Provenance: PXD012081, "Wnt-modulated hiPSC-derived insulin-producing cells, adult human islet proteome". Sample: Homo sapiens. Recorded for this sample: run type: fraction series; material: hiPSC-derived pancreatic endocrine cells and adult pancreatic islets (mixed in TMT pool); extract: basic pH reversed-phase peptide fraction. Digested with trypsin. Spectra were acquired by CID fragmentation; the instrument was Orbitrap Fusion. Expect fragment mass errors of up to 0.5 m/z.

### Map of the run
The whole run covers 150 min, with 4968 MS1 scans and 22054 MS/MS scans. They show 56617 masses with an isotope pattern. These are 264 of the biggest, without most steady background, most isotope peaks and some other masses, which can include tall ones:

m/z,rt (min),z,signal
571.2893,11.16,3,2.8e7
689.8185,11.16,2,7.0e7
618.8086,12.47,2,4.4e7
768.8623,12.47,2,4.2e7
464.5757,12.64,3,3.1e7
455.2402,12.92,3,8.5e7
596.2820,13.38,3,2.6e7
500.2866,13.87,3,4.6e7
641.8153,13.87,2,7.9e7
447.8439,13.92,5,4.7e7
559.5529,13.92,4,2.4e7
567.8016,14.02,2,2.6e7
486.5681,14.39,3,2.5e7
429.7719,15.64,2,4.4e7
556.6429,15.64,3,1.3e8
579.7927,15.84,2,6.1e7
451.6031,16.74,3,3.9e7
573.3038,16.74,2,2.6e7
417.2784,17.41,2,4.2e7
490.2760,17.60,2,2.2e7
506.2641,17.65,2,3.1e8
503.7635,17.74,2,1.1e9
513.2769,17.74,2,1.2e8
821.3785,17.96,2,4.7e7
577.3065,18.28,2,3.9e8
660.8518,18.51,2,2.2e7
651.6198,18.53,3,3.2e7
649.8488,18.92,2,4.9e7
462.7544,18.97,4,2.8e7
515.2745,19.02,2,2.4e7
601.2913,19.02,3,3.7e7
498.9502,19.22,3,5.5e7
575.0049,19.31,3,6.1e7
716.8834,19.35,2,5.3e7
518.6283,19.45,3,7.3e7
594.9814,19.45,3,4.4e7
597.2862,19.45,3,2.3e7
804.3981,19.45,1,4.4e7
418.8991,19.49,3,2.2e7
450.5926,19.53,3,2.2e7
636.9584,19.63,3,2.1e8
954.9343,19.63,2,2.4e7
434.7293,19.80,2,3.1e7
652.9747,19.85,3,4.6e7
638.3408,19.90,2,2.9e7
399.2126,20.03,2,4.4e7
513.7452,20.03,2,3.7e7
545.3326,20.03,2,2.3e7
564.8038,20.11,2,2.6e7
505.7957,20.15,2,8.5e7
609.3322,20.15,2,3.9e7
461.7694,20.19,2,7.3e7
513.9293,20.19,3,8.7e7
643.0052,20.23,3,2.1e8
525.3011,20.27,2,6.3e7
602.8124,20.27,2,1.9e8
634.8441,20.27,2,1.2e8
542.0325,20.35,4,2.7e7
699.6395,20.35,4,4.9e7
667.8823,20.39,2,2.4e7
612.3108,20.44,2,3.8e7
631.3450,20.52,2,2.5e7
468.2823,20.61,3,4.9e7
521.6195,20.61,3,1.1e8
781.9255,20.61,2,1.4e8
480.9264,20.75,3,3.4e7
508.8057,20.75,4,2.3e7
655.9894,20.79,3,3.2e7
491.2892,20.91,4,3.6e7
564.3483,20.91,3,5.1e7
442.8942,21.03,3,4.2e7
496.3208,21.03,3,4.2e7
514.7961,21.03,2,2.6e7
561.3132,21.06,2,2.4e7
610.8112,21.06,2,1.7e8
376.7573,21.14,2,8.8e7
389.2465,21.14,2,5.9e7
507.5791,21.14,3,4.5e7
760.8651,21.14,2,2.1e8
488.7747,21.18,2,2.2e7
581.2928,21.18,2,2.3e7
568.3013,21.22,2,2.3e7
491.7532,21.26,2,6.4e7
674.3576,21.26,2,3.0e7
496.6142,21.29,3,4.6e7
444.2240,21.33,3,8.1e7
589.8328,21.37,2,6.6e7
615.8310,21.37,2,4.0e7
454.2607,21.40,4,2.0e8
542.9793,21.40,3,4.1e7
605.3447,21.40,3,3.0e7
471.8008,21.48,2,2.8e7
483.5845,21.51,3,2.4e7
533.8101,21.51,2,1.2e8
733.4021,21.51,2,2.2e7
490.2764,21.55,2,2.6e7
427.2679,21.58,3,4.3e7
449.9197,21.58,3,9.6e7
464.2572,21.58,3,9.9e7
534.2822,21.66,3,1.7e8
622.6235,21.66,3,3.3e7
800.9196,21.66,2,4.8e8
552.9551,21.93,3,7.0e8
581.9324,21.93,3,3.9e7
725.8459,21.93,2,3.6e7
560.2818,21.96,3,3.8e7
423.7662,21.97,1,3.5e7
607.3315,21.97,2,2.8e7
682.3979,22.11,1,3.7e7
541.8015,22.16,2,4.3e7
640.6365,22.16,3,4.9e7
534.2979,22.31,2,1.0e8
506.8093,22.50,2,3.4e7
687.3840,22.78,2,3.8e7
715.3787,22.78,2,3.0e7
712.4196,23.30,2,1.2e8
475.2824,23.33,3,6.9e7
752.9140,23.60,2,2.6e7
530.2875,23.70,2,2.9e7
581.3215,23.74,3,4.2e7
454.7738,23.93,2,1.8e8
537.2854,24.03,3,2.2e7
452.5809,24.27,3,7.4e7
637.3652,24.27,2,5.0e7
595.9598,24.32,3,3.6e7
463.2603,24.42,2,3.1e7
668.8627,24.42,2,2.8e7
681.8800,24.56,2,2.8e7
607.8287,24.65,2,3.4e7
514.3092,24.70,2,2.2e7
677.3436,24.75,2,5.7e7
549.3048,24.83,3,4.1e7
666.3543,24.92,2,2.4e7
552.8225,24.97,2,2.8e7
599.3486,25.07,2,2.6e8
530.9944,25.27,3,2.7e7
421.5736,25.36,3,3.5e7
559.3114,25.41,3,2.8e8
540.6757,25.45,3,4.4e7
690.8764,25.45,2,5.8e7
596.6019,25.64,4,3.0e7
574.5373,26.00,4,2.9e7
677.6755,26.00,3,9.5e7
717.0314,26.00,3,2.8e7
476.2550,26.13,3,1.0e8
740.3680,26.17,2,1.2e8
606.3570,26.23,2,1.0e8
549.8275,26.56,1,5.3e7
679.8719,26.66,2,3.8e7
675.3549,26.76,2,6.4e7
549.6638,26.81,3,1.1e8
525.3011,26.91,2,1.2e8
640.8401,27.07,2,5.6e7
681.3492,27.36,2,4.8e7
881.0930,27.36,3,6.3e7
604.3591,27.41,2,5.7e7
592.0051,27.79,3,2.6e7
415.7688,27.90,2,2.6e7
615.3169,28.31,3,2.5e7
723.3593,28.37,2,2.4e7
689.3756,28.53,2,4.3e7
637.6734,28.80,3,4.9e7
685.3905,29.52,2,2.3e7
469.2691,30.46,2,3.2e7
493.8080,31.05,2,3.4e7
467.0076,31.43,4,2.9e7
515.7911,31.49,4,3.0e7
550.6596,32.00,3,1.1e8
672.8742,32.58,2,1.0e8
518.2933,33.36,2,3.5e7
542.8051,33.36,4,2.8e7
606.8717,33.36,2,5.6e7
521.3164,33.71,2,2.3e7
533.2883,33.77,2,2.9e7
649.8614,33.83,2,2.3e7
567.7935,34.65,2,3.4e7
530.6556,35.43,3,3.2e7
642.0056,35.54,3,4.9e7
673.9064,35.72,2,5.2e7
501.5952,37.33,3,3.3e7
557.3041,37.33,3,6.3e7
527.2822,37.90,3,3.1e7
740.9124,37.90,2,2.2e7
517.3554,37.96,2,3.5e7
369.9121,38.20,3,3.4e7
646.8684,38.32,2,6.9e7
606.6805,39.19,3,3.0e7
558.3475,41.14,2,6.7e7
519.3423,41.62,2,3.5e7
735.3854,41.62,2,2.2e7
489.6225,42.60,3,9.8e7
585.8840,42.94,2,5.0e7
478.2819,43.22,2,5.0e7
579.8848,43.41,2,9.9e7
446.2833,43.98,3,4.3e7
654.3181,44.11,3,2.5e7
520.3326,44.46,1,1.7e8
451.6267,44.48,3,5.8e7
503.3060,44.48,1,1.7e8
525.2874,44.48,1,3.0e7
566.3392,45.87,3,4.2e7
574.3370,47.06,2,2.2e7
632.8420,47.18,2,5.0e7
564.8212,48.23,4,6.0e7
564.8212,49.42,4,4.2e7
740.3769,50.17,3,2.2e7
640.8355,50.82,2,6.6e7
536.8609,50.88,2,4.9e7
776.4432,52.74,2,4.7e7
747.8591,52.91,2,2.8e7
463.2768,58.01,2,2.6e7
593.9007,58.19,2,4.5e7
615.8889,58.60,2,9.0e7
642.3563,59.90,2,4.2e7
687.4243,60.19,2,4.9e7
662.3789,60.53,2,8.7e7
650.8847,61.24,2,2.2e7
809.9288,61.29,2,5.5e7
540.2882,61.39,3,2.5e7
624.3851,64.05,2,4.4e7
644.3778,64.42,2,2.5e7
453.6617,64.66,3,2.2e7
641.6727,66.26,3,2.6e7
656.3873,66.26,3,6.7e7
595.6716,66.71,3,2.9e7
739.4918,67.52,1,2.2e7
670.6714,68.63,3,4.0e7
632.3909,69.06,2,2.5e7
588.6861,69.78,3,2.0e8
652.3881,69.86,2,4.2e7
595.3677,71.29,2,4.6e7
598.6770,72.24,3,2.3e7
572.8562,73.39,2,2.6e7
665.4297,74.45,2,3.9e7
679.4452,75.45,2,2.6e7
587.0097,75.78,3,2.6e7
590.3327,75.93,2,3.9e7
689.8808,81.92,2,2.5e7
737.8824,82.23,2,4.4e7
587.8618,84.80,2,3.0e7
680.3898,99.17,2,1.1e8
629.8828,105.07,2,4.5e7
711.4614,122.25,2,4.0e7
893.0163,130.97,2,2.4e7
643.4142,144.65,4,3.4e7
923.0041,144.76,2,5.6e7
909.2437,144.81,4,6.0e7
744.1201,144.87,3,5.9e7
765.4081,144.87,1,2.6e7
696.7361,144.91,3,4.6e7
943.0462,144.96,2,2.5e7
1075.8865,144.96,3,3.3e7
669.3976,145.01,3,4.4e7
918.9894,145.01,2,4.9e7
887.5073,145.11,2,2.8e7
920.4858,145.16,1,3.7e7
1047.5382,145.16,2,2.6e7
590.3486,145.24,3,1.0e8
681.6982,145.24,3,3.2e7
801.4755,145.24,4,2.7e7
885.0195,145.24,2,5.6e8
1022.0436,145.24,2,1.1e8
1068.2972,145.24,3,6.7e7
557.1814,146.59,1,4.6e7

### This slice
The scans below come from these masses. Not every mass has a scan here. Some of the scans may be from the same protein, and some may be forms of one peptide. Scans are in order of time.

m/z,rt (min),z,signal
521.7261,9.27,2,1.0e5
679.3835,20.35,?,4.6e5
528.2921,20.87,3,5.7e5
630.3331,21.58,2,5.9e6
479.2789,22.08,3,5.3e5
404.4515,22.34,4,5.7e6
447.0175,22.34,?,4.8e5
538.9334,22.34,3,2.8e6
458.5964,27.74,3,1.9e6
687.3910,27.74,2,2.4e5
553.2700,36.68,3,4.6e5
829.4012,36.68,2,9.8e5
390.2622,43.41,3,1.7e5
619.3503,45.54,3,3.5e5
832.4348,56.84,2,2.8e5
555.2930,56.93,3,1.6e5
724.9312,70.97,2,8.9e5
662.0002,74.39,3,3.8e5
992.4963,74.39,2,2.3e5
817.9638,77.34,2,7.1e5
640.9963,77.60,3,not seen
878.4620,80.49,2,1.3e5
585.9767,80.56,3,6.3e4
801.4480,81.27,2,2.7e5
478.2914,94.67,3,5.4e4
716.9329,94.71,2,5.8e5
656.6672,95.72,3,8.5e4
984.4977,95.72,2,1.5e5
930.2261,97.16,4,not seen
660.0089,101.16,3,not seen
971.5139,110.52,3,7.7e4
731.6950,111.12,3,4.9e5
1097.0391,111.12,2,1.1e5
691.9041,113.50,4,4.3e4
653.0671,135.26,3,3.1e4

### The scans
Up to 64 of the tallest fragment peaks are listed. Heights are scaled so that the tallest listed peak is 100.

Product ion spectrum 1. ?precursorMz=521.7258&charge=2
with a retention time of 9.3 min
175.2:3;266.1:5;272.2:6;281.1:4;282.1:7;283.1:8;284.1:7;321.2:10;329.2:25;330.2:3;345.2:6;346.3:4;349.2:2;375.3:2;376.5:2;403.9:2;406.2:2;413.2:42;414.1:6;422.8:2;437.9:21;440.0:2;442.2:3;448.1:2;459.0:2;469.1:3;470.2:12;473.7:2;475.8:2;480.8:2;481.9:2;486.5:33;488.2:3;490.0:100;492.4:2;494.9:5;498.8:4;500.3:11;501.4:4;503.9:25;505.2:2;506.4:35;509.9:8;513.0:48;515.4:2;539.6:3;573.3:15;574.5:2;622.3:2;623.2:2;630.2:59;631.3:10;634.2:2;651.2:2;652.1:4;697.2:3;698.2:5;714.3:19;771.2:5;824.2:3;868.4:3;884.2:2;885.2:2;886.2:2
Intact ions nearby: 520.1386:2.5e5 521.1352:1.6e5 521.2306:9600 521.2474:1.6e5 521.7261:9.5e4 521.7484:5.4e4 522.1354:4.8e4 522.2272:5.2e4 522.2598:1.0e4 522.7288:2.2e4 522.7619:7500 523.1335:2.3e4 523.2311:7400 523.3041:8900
Assigned peaks: -
Peptide: unidentified

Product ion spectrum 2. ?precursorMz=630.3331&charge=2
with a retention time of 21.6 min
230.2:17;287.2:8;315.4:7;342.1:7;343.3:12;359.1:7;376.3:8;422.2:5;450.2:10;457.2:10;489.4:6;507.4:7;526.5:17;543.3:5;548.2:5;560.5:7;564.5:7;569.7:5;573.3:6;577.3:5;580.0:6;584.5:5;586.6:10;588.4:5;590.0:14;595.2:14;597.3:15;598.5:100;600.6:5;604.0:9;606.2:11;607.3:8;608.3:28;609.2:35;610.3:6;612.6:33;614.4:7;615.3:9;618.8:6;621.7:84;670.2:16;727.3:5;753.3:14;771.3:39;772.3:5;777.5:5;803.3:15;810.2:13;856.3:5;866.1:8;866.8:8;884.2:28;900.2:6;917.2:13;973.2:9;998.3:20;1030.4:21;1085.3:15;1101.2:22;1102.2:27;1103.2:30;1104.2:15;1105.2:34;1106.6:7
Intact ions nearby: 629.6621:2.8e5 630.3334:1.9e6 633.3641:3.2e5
Assigned peaks:
ion	m/z
b1+	287.2
y3-NH3+	359.1
a2+	422.2
b2+	450.2
y5-NH3+	573.3
y5+	590.0
b4+	670.2
y6+	753.3
b5+	771.3
b5+ isotope	772.3
y7+	810.2
a6+	856.3
b6+	884.2
y8+	973.2
b7+	998.3
b8+	1085.3
Peptide: [+229.1629]-GYGYTINSR, 0.99

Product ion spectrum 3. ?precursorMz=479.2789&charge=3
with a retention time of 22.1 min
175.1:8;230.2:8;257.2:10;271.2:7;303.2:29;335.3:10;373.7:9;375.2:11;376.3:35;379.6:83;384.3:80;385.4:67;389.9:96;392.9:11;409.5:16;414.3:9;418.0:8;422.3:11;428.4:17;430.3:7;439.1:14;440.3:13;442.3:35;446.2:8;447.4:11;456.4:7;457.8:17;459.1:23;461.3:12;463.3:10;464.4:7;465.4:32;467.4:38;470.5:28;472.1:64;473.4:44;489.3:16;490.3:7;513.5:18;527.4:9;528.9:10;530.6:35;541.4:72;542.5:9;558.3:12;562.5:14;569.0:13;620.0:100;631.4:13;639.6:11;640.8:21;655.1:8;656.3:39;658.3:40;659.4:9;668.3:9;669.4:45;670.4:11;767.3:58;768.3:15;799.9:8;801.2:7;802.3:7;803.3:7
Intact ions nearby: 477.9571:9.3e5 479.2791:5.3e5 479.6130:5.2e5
Assigned peaks:
ion	m/z
y1+	175.1
y6++	384.3
a2+	414.3
b2+	442.3
parent-H2O+++	473.4
a3+	513.5
y4+ or b3+	541.4
b9++	631.4
b4+	669.4
y6+	767.3
y6+ isotope	768.3
Peptide: [+229.1629]-IVVQPETQHR, 0.99

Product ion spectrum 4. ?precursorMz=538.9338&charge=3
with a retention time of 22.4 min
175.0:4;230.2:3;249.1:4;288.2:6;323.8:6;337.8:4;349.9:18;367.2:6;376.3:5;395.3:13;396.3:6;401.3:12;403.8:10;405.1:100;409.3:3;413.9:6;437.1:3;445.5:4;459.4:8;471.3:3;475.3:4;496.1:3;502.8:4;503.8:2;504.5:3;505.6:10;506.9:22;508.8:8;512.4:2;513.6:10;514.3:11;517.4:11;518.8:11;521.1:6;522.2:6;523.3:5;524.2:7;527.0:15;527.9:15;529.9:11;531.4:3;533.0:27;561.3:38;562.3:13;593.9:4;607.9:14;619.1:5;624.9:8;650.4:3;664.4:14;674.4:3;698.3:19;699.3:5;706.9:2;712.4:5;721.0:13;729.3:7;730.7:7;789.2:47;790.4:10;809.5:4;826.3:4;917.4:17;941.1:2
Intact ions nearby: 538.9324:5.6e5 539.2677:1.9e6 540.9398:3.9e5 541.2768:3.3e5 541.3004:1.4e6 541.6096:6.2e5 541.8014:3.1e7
Assigned peaks:
ion	m/z
y1+	175.0
y2+	288.2
y5++	349.9
b1+	367.2
b4++	395.3
y3+	401.3
b5++	459.4
y7++	471.3
b2+	514.3
b6-H2O++	518.8
b6++	527.9
parent-H2O+++	533.0
y4+	561.3
y4+ isotope	562.3
b7++	607.9
y9++	624.9
b8++	664.4
b3+	674.4
y5+	698.3
y5+ isotope	699.3
b9++	721.0
b4+	789.2
b4+ isotope	790.4
y6+	826.3
b5+	917.4
Peptide: [+229.1629]-HFC[+57.0215]DQHC[+57.0215]LLR, 0.99

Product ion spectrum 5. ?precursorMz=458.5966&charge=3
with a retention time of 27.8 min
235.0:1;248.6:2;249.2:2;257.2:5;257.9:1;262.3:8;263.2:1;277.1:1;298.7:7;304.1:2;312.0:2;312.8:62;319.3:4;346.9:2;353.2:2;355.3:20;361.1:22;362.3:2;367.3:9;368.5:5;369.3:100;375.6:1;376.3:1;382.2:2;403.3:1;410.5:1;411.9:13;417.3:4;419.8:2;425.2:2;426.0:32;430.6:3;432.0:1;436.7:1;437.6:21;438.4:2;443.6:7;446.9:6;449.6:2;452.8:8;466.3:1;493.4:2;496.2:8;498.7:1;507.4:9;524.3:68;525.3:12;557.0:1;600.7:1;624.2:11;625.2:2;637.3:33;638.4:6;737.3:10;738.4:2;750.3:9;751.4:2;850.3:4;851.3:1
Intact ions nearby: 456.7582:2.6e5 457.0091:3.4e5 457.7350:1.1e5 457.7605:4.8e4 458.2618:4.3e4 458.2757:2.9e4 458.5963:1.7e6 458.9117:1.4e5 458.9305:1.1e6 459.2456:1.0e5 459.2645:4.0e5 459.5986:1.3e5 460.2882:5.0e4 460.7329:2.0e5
Assigned peaks:
ion	m/z
b2++	248.6
b3++	312.8
y5++	319.3
y3+	361.1
y3+ isotope	362.3
b1+ or y6-NH3++	367.3
b4++	369.3
b5++	426.0
y7-H2O++	430.6
parent-H2O+++	452.8
b2+	496.2
b6++	507.4
y4+	524.3
y4+ isotope	525.3
b3+	624.2
b3+ isotope	625.2
y5+	637.3
y5+ isotope	638.4
b4+	737.3
b4+ isotope	738.4
y6+	750.3
y6+ isotope	751.4
b5+	850.3
b5+ isotope	851.3
Peptide: [+229.1629]-HEQLLYVSR, 0.99

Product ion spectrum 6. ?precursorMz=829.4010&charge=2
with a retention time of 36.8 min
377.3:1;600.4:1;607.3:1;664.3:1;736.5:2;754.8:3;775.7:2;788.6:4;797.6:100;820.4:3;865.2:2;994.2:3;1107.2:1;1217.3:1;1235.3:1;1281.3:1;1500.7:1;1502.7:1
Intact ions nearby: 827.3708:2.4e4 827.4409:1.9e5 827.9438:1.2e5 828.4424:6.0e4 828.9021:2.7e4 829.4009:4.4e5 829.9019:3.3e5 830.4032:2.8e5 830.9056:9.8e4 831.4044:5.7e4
Assigned peaks:
ion	m/z
parent-H2O++	820.4
b5+	865.2
b6+	994.2
b8+	1235.3
Peptide: [+229.1629]-FTEEEELQM[+15.9949]TR, 0.90

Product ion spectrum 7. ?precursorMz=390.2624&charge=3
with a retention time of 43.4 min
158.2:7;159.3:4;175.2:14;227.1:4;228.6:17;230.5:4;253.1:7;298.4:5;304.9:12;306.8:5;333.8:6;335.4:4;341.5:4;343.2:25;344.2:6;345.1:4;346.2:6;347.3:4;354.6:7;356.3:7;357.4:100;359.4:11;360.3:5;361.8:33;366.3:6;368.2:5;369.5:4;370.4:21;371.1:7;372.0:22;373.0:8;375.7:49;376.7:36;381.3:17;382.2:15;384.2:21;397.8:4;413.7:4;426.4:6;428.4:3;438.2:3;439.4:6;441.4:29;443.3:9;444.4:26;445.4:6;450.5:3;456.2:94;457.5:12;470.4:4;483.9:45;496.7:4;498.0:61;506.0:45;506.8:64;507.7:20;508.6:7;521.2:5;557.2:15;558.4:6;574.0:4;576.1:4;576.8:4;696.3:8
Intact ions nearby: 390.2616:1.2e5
Assigned peaks:
ion	m/z
y1+	175.2
y4++	228.6
y5++	306.8
b1+	343.2
b4++	357.4
y3+	359.4
parent-H2O+++	384.2
b6++	441.4
b2+	444.4
b2+ isotope	445.4
y4+	456.2
b7++	498.0
b3+	557.2
b3+ isotope	558.4
Peptide: [+229.1629]-LTLRPALR, 0.99

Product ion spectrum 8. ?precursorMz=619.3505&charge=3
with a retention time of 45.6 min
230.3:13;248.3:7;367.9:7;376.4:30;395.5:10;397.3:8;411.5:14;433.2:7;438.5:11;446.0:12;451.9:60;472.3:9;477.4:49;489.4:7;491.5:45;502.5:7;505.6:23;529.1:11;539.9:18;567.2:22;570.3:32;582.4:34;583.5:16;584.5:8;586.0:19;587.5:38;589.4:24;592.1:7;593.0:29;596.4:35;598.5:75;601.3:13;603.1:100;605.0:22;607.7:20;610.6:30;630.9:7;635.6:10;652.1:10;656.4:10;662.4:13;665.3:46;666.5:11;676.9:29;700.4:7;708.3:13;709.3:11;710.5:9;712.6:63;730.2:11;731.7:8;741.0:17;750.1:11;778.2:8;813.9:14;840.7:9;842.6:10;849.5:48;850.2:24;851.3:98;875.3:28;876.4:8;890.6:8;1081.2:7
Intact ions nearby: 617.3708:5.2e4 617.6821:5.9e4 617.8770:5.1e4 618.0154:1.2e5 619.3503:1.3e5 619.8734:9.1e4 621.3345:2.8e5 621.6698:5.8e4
Assigned peaks:
ion	m/z
b2++	367.9
y1+	376.4
b3++	411.5
y5++	438.5
b4++	491.5
y2+	505.6
b5++	539.9
b1+	587.5
b6++	596.4
y8++	635.6
y3+	665.3
b7++	676.9
b8++	741.0
Peptide: [+229.1629]-K[+229.1629]FSC[+57.0215]PIC[+57.0215]EK[+229.1629], 0.99

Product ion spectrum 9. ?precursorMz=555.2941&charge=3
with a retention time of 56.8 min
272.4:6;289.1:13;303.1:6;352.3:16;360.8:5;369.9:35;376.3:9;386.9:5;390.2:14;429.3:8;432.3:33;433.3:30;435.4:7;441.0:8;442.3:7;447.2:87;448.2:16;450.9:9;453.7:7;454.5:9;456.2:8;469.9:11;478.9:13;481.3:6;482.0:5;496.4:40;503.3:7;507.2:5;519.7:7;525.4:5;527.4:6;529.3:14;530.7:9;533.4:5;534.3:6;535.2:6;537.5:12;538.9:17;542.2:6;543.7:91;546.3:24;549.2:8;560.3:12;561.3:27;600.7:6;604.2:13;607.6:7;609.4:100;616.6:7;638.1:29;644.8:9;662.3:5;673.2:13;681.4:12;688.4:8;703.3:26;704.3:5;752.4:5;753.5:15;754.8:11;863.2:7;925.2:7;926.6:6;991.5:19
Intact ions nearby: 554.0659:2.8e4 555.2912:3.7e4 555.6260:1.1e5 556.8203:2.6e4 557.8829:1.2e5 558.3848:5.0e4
Assigned peaks:
ion	m/z
a1+	289.1
y2+	303.1
b5++	352.3
y3+	390.2
b6++	432.3
y4+	447.2
y4+ isotope	448.2
y8++	481.3
b7++	496.4
y9++	530.7
y5-H2O+	542.2
b8-H2O++	543.7
y5+	560.3
b4+	604.2
b9++	609.4
b10++	638.1
b11++	681.4
b5+	703.3
b5+ isotope	704.3
b7+	991.5
Peptide: [+229.1629]-SSAEVC[+57.0215]QLLGSQR, 0.99

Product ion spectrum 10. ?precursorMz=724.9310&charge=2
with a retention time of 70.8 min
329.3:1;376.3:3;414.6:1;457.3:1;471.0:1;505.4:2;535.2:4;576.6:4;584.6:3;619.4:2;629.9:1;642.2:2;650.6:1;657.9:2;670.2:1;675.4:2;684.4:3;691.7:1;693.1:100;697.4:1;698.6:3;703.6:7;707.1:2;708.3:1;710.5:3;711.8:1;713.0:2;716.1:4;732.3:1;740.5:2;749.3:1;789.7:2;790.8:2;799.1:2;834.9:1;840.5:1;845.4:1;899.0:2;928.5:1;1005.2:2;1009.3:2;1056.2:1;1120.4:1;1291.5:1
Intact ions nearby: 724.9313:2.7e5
Assigned peaks:
ion	m/z
y1+	376.3
a3+	576.6
parent-H2O++	716.1
Peptide: [+229.1629]-VQM[+15.9949]LLNEK[+229.1629], 0.90

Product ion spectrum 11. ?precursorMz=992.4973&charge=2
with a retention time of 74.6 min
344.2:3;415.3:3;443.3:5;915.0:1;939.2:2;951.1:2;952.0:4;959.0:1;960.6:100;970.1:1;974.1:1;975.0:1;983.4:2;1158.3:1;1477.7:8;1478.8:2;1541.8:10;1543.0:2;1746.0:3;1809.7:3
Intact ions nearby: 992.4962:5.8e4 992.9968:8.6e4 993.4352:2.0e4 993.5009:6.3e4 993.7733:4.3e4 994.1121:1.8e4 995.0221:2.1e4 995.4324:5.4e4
Assigned peaks:
ion	m/z
b1+	344.2
a2+	415.3
b2+	443.3
y14+	1541.8
y14+ isotope	1543.0
b15+	1809.7
Peptide: [+229.1629]-NVPC[+57.0215]GTSGGVM[+15.9949]IYIDR, 0.90

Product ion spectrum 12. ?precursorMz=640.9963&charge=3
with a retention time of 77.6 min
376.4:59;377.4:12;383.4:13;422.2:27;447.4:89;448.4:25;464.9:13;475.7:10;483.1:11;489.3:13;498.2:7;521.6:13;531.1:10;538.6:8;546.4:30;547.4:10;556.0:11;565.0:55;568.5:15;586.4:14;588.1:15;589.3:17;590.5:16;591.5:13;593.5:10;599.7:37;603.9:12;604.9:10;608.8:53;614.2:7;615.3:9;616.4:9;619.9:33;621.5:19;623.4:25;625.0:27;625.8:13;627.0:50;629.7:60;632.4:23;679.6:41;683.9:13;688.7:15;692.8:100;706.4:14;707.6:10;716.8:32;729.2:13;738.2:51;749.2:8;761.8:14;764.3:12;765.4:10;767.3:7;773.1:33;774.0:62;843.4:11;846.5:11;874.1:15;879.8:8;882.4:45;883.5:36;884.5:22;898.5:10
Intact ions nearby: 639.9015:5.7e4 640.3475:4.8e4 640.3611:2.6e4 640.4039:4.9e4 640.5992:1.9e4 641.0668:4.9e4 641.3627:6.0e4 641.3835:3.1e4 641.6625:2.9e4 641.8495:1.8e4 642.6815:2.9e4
Assigned peaks:
ion	m/z
y1+	376.4
y1+ isotope	377.4
y2+	447.4
y2+ isotope	448.4
y7++	498.2
b6++	521.6
y3+	546.4
y3+ isotope	547.4
b7++	565.0
y4+	706.4
b10++	738.2
b4+	767.3
Peptide: [+229.1629]-LYNFC[+57.0215]NSSC[+57.0215]VAK[+229.1629], 0.90

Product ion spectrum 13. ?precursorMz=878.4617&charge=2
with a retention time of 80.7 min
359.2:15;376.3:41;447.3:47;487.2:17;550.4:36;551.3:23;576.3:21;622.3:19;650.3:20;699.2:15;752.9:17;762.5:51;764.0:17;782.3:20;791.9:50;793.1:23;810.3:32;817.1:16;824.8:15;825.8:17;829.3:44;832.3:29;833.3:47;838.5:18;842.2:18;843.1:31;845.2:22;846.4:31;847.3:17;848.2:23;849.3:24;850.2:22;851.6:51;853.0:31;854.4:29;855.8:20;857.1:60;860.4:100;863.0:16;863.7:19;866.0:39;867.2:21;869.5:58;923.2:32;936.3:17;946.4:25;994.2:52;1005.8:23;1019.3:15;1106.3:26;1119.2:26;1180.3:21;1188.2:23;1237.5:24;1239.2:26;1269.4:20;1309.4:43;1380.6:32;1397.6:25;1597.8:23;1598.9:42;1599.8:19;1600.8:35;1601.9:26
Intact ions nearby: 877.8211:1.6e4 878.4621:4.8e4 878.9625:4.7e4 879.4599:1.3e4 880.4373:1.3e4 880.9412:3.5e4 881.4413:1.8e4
Assigned peaks:
ion	m/z
b1+ or y1-NH3+	359.2
y1+	376.3
y2+	447.3
b2+	487.2
y3+	576.3
a3+	622.3
b3+	650.3
y9++	699.2
y4+	762.5
a4+	782.3
b4+	810.3
y5+	833.3
parent-H2O++	869.5
b5+	923.2
y6+	946.4
b6+	994.2
y7+	1106.3
b7+	1180.3
y8+	1269.4
b8+	1309.4
b9+	1380.6
y9+	1397.6
Peptide: [+229.1629]-EQYC[+57.0215]LAWEAK[+229.1629], 0.99

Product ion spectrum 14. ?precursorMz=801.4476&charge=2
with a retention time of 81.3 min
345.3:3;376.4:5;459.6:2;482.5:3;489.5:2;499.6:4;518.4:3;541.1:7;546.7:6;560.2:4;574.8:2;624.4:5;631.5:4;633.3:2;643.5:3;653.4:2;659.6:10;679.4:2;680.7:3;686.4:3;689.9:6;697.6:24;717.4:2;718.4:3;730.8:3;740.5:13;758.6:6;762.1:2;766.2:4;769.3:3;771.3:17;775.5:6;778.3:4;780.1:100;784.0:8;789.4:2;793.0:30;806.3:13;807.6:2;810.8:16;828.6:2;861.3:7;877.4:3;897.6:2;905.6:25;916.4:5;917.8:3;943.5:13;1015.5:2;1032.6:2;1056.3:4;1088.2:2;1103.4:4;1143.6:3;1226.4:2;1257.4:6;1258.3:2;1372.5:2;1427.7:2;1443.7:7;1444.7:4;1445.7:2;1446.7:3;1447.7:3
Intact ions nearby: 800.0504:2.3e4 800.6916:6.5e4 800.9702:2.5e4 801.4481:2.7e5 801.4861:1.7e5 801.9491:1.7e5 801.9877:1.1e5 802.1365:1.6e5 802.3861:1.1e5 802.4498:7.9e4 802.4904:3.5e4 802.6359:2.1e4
Assigned peaks:
ion	m/z
b1+	345.3
y4-NH3+	482.5
a3+	518.4
a4+	631.5
b4+	659.6
y6-H2O+	679.4
y6+	697.6
b5-NH3+	789.4
b5+	806.3
b6+	905.6
y8+	943.5
y10+	1143.6
b11+	1427.7
Peptide: [+229.1629]-DNSLFVPTPVQR, 0.99

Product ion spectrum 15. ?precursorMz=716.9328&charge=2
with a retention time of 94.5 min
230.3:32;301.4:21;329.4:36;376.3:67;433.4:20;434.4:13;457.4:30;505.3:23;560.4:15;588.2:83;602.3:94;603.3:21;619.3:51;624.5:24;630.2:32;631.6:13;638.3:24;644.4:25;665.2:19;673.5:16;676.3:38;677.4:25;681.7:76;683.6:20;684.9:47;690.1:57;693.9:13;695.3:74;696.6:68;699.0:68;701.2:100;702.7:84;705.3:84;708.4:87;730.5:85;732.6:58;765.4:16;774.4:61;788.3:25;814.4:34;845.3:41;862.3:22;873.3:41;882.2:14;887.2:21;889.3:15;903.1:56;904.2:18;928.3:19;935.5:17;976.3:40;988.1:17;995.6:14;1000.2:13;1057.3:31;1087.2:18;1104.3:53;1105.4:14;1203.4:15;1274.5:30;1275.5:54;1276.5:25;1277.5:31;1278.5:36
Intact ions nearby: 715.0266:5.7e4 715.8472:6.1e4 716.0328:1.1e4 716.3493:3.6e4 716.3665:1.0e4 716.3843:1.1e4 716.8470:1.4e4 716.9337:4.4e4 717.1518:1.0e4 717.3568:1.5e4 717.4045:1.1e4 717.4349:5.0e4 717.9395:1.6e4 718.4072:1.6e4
Assigned peaks:
ion	m/z
b1+	329.4
y1+	376.3
b2+	457.4
y2+	505.3
a3+	560.4
b3+	588.2
y3+	619.3
b4+	701.2
y4+	732.6
b5+	814.4
y5+	845.3
b6+	928.3
y6+	976.3
b7+	1057.3
y7+	1104.3
y7+ isotope	1105.4
Peptide: [+229.1629]-VQMLLNEK[+229.1629], 0.99

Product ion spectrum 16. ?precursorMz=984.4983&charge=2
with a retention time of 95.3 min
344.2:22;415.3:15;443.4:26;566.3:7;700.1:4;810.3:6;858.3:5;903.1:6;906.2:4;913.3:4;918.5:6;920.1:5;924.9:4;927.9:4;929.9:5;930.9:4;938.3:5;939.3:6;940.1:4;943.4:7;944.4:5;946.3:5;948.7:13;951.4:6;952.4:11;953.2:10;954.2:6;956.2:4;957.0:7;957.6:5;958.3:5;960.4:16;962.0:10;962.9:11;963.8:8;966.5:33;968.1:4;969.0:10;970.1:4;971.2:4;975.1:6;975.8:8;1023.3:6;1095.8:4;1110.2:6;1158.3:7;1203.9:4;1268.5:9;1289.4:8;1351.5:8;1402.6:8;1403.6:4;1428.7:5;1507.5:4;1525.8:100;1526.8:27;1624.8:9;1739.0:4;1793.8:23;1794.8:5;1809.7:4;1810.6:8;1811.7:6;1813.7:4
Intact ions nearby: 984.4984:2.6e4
Relative to scan 11, this peptide measures about 16.00 Da lighter. The peaks in common include that scan's b1+ and b2+. Shifted by that mass: that scan's b15+ to 1793.8, y14+ to 1525.8.
Assigned peaks:
ion	m/z
b1+	344.2
a2+	415.3
b2+	443.4
y4+	566.3
y6+	810.3
b6+	858.3
y8-H2O+	948.7
y8+	966.5
parent-H2O++	975.8
y12+	1268.5
b12+	1402.6
b12+ isotope	1403.6
y13+	1428.7
y14+	1525.8
y14+ isotope	1526.8
y15+	1624.8
b15+	1793.8
b15+ isotope	1794.8
Peptide: [+229.1629]-NVPC[+57.0215]GTSGGVMIYIDR, 0.99

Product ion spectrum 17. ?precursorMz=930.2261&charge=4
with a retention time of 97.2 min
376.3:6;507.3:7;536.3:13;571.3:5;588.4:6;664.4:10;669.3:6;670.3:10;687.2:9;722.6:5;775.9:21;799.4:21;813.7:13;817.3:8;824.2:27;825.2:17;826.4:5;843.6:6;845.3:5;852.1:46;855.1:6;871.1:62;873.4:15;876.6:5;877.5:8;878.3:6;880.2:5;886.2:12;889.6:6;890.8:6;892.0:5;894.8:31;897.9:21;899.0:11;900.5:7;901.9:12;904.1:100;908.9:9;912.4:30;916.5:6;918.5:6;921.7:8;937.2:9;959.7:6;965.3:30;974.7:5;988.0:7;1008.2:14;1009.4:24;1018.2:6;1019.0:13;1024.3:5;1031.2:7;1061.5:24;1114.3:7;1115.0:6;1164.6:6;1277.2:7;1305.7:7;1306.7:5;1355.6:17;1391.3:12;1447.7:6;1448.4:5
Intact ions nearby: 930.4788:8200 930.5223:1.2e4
Assigned peaks:
ion	m/z
y1+	376.3
y2+	536.3
b6++	588.4
y3+	664.4
b14+++	775.9
b15+++	813.7
y4+	824.2
y4+ isotope	825.2
b16+++	852.1
b17+++	871.1
b4+	900.5
b18+++	904.1
b10++	918.5
y5+	937.2
b20+++	965.3
b22+++	1061.5
y8+	1164.6
b16++	1277.2
b17++	1305.7
b18++	1355.6
Peptide: [+229.1629]-K[+229.1629]SPEC[+57.0215]DK[+229.1629]DTSIC[+57.0215]TDLDGVALC[+57.0215]QC[+57.0215]K[+229.1629] as its M+1 isotope, 0.99

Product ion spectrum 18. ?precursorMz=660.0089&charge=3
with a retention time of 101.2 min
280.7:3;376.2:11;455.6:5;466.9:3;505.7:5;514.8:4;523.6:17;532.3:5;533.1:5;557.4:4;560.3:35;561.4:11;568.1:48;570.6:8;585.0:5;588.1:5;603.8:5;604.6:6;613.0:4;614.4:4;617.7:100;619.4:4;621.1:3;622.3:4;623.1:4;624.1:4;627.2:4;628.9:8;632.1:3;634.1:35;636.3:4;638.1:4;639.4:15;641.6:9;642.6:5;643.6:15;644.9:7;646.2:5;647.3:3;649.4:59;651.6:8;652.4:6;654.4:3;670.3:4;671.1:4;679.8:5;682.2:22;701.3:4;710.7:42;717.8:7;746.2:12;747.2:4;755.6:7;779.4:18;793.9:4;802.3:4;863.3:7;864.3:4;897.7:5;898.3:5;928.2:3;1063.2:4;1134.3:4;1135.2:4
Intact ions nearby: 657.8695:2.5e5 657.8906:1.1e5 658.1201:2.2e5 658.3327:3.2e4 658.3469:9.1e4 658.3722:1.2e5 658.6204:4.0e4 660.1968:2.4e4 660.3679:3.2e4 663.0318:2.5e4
Assigned peaks: -
Peptide: unassigned

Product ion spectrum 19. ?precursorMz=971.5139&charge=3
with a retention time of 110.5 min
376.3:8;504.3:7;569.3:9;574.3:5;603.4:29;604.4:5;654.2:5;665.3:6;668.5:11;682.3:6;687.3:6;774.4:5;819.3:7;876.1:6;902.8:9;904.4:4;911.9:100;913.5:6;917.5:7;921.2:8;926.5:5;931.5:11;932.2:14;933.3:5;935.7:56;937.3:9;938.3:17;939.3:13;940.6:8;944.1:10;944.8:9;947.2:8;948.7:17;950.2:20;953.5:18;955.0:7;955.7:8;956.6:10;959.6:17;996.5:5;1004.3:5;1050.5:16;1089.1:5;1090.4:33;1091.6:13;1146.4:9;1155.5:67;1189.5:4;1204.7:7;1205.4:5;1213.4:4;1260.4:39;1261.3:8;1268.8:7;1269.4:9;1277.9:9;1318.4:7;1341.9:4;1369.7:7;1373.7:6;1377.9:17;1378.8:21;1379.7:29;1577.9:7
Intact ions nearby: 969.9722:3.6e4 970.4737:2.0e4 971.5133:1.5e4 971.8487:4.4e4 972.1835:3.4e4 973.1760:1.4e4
Assigned peaks:
ion	m/z
y1+	376.3
y2+	504.3
b4+	574.3
y3+	603.4
y3+ isotope	604.4
b10++	668.5
b5+	687.3
b6+	774.4
y5+	819.3
b15-H2O++	902.8
b15++	911.9
y15++	932.2
b16-H2O++ or y7-H2O+	959.6
y16++	996.5
b8+	1050.5
b19-H2O++	1089.1
y8+	1090.4
b20++	1155.5
y20++	1213.4
b22-H2O++	1260.4
b22++	1269.4
y13+	1577.9
Peptide: [+229.1629]-GSLSLSFEREPSTSDLGTTDVQK[+229.1629], 0.99

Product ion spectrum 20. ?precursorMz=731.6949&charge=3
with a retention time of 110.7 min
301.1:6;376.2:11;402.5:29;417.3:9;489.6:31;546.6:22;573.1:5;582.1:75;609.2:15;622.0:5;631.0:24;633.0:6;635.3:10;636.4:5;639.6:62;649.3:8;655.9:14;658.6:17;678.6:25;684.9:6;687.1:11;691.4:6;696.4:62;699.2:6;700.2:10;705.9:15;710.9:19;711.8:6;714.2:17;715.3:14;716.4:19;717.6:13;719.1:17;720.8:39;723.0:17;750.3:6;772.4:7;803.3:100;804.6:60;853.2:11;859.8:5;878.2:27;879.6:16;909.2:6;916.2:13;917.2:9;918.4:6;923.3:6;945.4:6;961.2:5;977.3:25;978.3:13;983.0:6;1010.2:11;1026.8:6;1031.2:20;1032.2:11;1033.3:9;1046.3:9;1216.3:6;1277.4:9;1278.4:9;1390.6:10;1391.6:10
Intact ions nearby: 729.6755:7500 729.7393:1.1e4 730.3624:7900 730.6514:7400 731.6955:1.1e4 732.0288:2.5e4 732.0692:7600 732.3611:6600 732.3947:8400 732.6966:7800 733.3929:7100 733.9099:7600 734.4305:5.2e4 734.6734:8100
Assigned peaks:
ion	m/z
b8++	582.1
y10++	609.2
b3+	635.3
b3+ isotope	636.4
b9++	639.6
y11-H2O++	649.3
y11++	658.6
y5+	705.9
b4+	750.3
y6+	803.3
b5+	878.2
y7+	916.2
y7+ isotope	917.2
b14++	945.4
b6+	977.3
b6+ isotope	978.3
b15++	1010.2
y8+	1031.2
y8+ isotope	1032.2
y10+	1216.3
b9+	1277.4
b9+ isotope	1278.4
b10+	1390.6
b10+ isotope	1391.6
Peptide: [+229.1629]-YLEDQVNADLPC[+57.0215]EIER, 0.99

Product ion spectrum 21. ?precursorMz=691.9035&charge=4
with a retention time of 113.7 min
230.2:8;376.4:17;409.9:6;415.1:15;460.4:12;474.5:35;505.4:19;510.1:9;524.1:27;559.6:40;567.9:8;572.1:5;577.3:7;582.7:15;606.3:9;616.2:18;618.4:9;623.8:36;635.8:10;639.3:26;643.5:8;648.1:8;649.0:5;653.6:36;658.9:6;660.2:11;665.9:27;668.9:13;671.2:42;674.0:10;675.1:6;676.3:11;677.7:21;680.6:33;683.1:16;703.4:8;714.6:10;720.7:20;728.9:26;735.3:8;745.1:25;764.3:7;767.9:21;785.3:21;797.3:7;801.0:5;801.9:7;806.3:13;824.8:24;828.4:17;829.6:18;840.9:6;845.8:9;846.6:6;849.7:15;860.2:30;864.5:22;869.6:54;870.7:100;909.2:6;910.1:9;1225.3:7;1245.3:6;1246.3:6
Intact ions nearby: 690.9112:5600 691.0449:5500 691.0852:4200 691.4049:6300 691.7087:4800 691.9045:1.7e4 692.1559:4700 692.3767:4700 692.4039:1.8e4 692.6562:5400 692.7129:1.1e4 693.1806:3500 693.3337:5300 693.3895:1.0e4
Assigned peaks:
ion	m/z
y1+	376.4
b3++	409.9
b4++	474.5
y2+	505.4
b5++	524.1
b6++ or a1+	559.6
y6++	582.7
y3+	606.3
b7++	616.2
b12+++	677.7
b8++	680.6
y8++ or y14+++	703.4
y4+	735.3
b9++	745.1
y9++	767.9
b15+++	797.3
y5+	806.3
y10++	824.8
y11++	860.2
Peptide: [+229.1629]-K[+229.1629]AC[+57.0215]EVALEEIK[+229.1629]AETEK[+229.1629], 0.99

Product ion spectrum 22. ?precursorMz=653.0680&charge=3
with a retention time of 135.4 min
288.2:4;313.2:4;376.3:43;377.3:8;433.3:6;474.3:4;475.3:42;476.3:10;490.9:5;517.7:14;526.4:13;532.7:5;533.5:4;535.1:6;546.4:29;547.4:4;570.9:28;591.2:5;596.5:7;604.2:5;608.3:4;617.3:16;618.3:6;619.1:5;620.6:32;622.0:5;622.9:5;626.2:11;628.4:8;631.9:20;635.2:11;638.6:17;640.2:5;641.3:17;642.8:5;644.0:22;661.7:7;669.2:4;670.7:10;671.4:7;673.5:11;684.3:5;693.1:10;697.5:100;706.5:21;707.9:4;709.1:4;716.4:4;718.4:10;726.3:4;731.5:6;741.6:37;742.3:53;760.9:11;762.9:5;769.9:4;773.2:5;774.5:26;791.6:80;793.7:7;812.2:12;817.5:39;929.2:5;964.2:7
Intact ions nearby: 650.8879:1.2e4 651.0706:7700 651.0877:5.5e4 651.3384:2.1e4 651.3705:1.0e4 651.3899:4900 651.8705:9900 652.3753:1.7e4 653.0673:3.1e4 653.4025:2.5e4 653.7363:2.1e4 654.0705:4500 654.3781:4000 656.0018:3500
Assigned peaks:
ion	m/z
y1+	376.3
y1+ isotope	377.3
y2+	475.3
y2+ isotope	476.3
b9-H2O++	526.4
y3+	546.4
y3+ isotope	547.4
b10++	570.9
y4+	617.3
y4+ isotope	618.3
b11++	620.6
b12++	670.7
b13-H2O++	697.5
b13++ or y13-H2O++	706.5
y5+	718.4
b14++	742.3
b15++	791.6
y6+	817.5
Peptide: [+229.1629]-QGLNLAATAAVTAAVK[+229.1629], 0.90

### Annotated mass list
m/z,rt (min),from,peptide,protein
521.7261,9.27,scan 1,unlabelled,-
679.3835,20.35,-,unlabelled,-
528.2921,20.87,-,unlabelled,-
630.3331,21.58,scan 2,[+229.1629]-GYGYTINSR,MINPP1
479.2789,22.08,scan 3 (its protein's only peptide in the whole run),[+229.1629]-IVVQPETQHR,NFAT5 (rests on one peptide)
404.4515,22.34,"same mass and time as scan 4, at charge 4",[+229.1629]-HFC[+57.0215]DQHC[+57.0215]LLR,ZMYM2
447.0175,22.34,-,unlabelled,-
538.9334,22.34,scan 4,[+229.1629]-HFC[+57.0215]DQHC[+57.0215]LLR,ZMYM2
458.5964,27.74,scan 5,[+229.1629]-HEQLLYVSR,PRODH
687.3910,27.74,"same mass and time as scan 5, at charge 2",[+229.1629]-HEQLLYVSR,PRODH
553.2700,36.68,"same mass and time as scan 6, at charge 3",[+229.1629]-FTEEEELQM[+15.9949]TR,PRODH
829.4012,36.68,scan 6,[+229.1629]-FTEEEELQM[+15.9949]TR,PRODH
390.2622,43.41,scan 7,[+229.1629]-LTLRPALR,IDUA
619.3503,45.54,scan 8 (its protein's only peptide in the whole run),[+229.1629]-K[+229.1629]FSC[+57.0215]PIC[+57.0215]EK[+229.1629],KLF13 (rests on one peptide)
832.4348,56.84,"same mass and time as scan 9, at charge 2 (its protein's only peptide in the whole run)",[+229.1629]-SSAEVC[+57.0215]QLLGSQR,HEG1 (rests on one peptide)
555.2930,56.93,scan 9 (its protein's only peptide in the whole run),[+229.1629]-SSAEVC[+57.0215]QLLGSQR,HEG1 (rests on one peptide)
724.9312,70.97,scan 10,[+229.1629]-VQM[+15.9949]LLNEK[+229.1629],MINPP1
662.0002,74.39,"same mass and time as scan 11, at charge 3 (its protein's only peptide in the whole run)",[+229.1629]-NVPC[+57.0215]GTSGGVM[+15.9949]IYIDR,ERLIN1 (rests on one peptide)
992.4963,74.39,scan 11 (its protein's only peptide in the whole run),[+229.1629]-NVPC[+57.0215]GTSGGVM[+15.9949]IYIDR,ERLIN1 (rests on one peptide)
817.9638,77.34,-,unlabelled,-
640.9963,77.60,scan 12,[+229.1629]-LYNFC[+57.0215]NSSC[+57.0215]VAK[+229.1629],ZMYM2
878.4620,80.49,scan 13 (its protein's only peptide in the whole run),[+229.1629]-EQYC[+57.0215]LAWEAK[+229.1629],TMCO4 (rests on one peptide)
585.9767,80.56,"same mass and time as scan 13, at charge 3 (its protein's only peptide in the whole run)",[+229.1629]-EQYC[+57.0215]LAWEAK[+229.1629],TMCO4 (rests on one peptide)
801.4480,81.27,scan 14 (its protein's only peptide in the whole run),[+229.1629]-DNSLFVPTPVQR,PHYHD1 (rests on one peptide)
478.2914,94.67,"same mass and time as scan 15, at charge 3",[+229.1629]-VQMLLNEK[+229.1629],MINPP1
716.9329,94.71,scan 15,[+229.1629]-VQMLLNEK[+229.1629],MINPP1
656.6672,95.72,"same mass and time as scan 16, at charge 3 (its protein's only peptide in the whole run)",[+229.1629]-NVPC[+57.0215]GTSGGVMIYIDR,ERLIN1 (rests on one peptide)
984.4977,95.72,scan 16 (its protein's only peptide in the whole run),[+229.1629]-NVPC[+57.0215]GTSGGVMIYIDR,ERLIN1 (rests on one peptide)
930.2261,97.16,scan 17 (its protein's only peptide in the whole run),[+229.1629]-K[+229.1629]SPEC[+57.0215]DK[+229.1629]DTSIC[+57.0215]TDLDGVALC[+57.0215]QC[+57.0215]K[+229.1629] as its M+1 isotope,HEG1 (rests on one peptide)
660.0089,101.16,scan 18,unlabelled,-
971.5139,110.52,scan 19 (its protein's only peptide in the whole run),[+229.1629]-GSLSLSFEREPSTSDLGTTDVQK[+229.1629],RIPK4 (rests on one peptide)
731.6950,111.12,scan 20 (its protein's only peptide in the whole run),[+229.1629]-YLEDQVNADLPC[+57.0215]EIER,PCK1 (rests on one peptide)
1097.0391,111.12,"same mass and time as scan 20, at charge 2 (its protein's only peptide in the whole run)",[+229.1629]-YLEDQVNADLPC[+57.0215]EIER,PCK1 (rests on one peptide)
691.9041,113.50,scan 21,[+229.1629]-K[+229.1629]AC[+57.0215]EVALEEIK[+229.1629]AETEK[+229.1629],ARFGEF1
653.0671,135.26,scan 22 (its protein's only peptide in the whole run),[+229.1629]-QGLNLAATAAVTAAVK[+229.1629],REEP3 (rests on one peptide)

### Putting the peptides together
- Scans 2, 10 and 15: 2 peptides of Multiple inositol polyphosphate phosphatase 1 (MINPP1, Q9UNW1). These scans cover residues 326-334 and 434-441 of its 487 residues.
- Scans 4 and 12: 2 peptides of Zinc finger MYM-type protein 2 (ZMYM2, Q9UBW7). These scans cover residues 604-615 and 789-798 of its 1377 residues.
- Scans 5 and 6: 2 peptides of Proline dehydrogenase 1, mitochondrial (PRODH, O43272). These scans cover residues 89-97 and 348-358 of its 600 residues.
- Scans 9 and 17: 2 peptides of Protein HEG homolog 1 (HEG1, Q9ULI3). These scans cover residues 1156-1168 and 1180-1203 of its 1381 residues.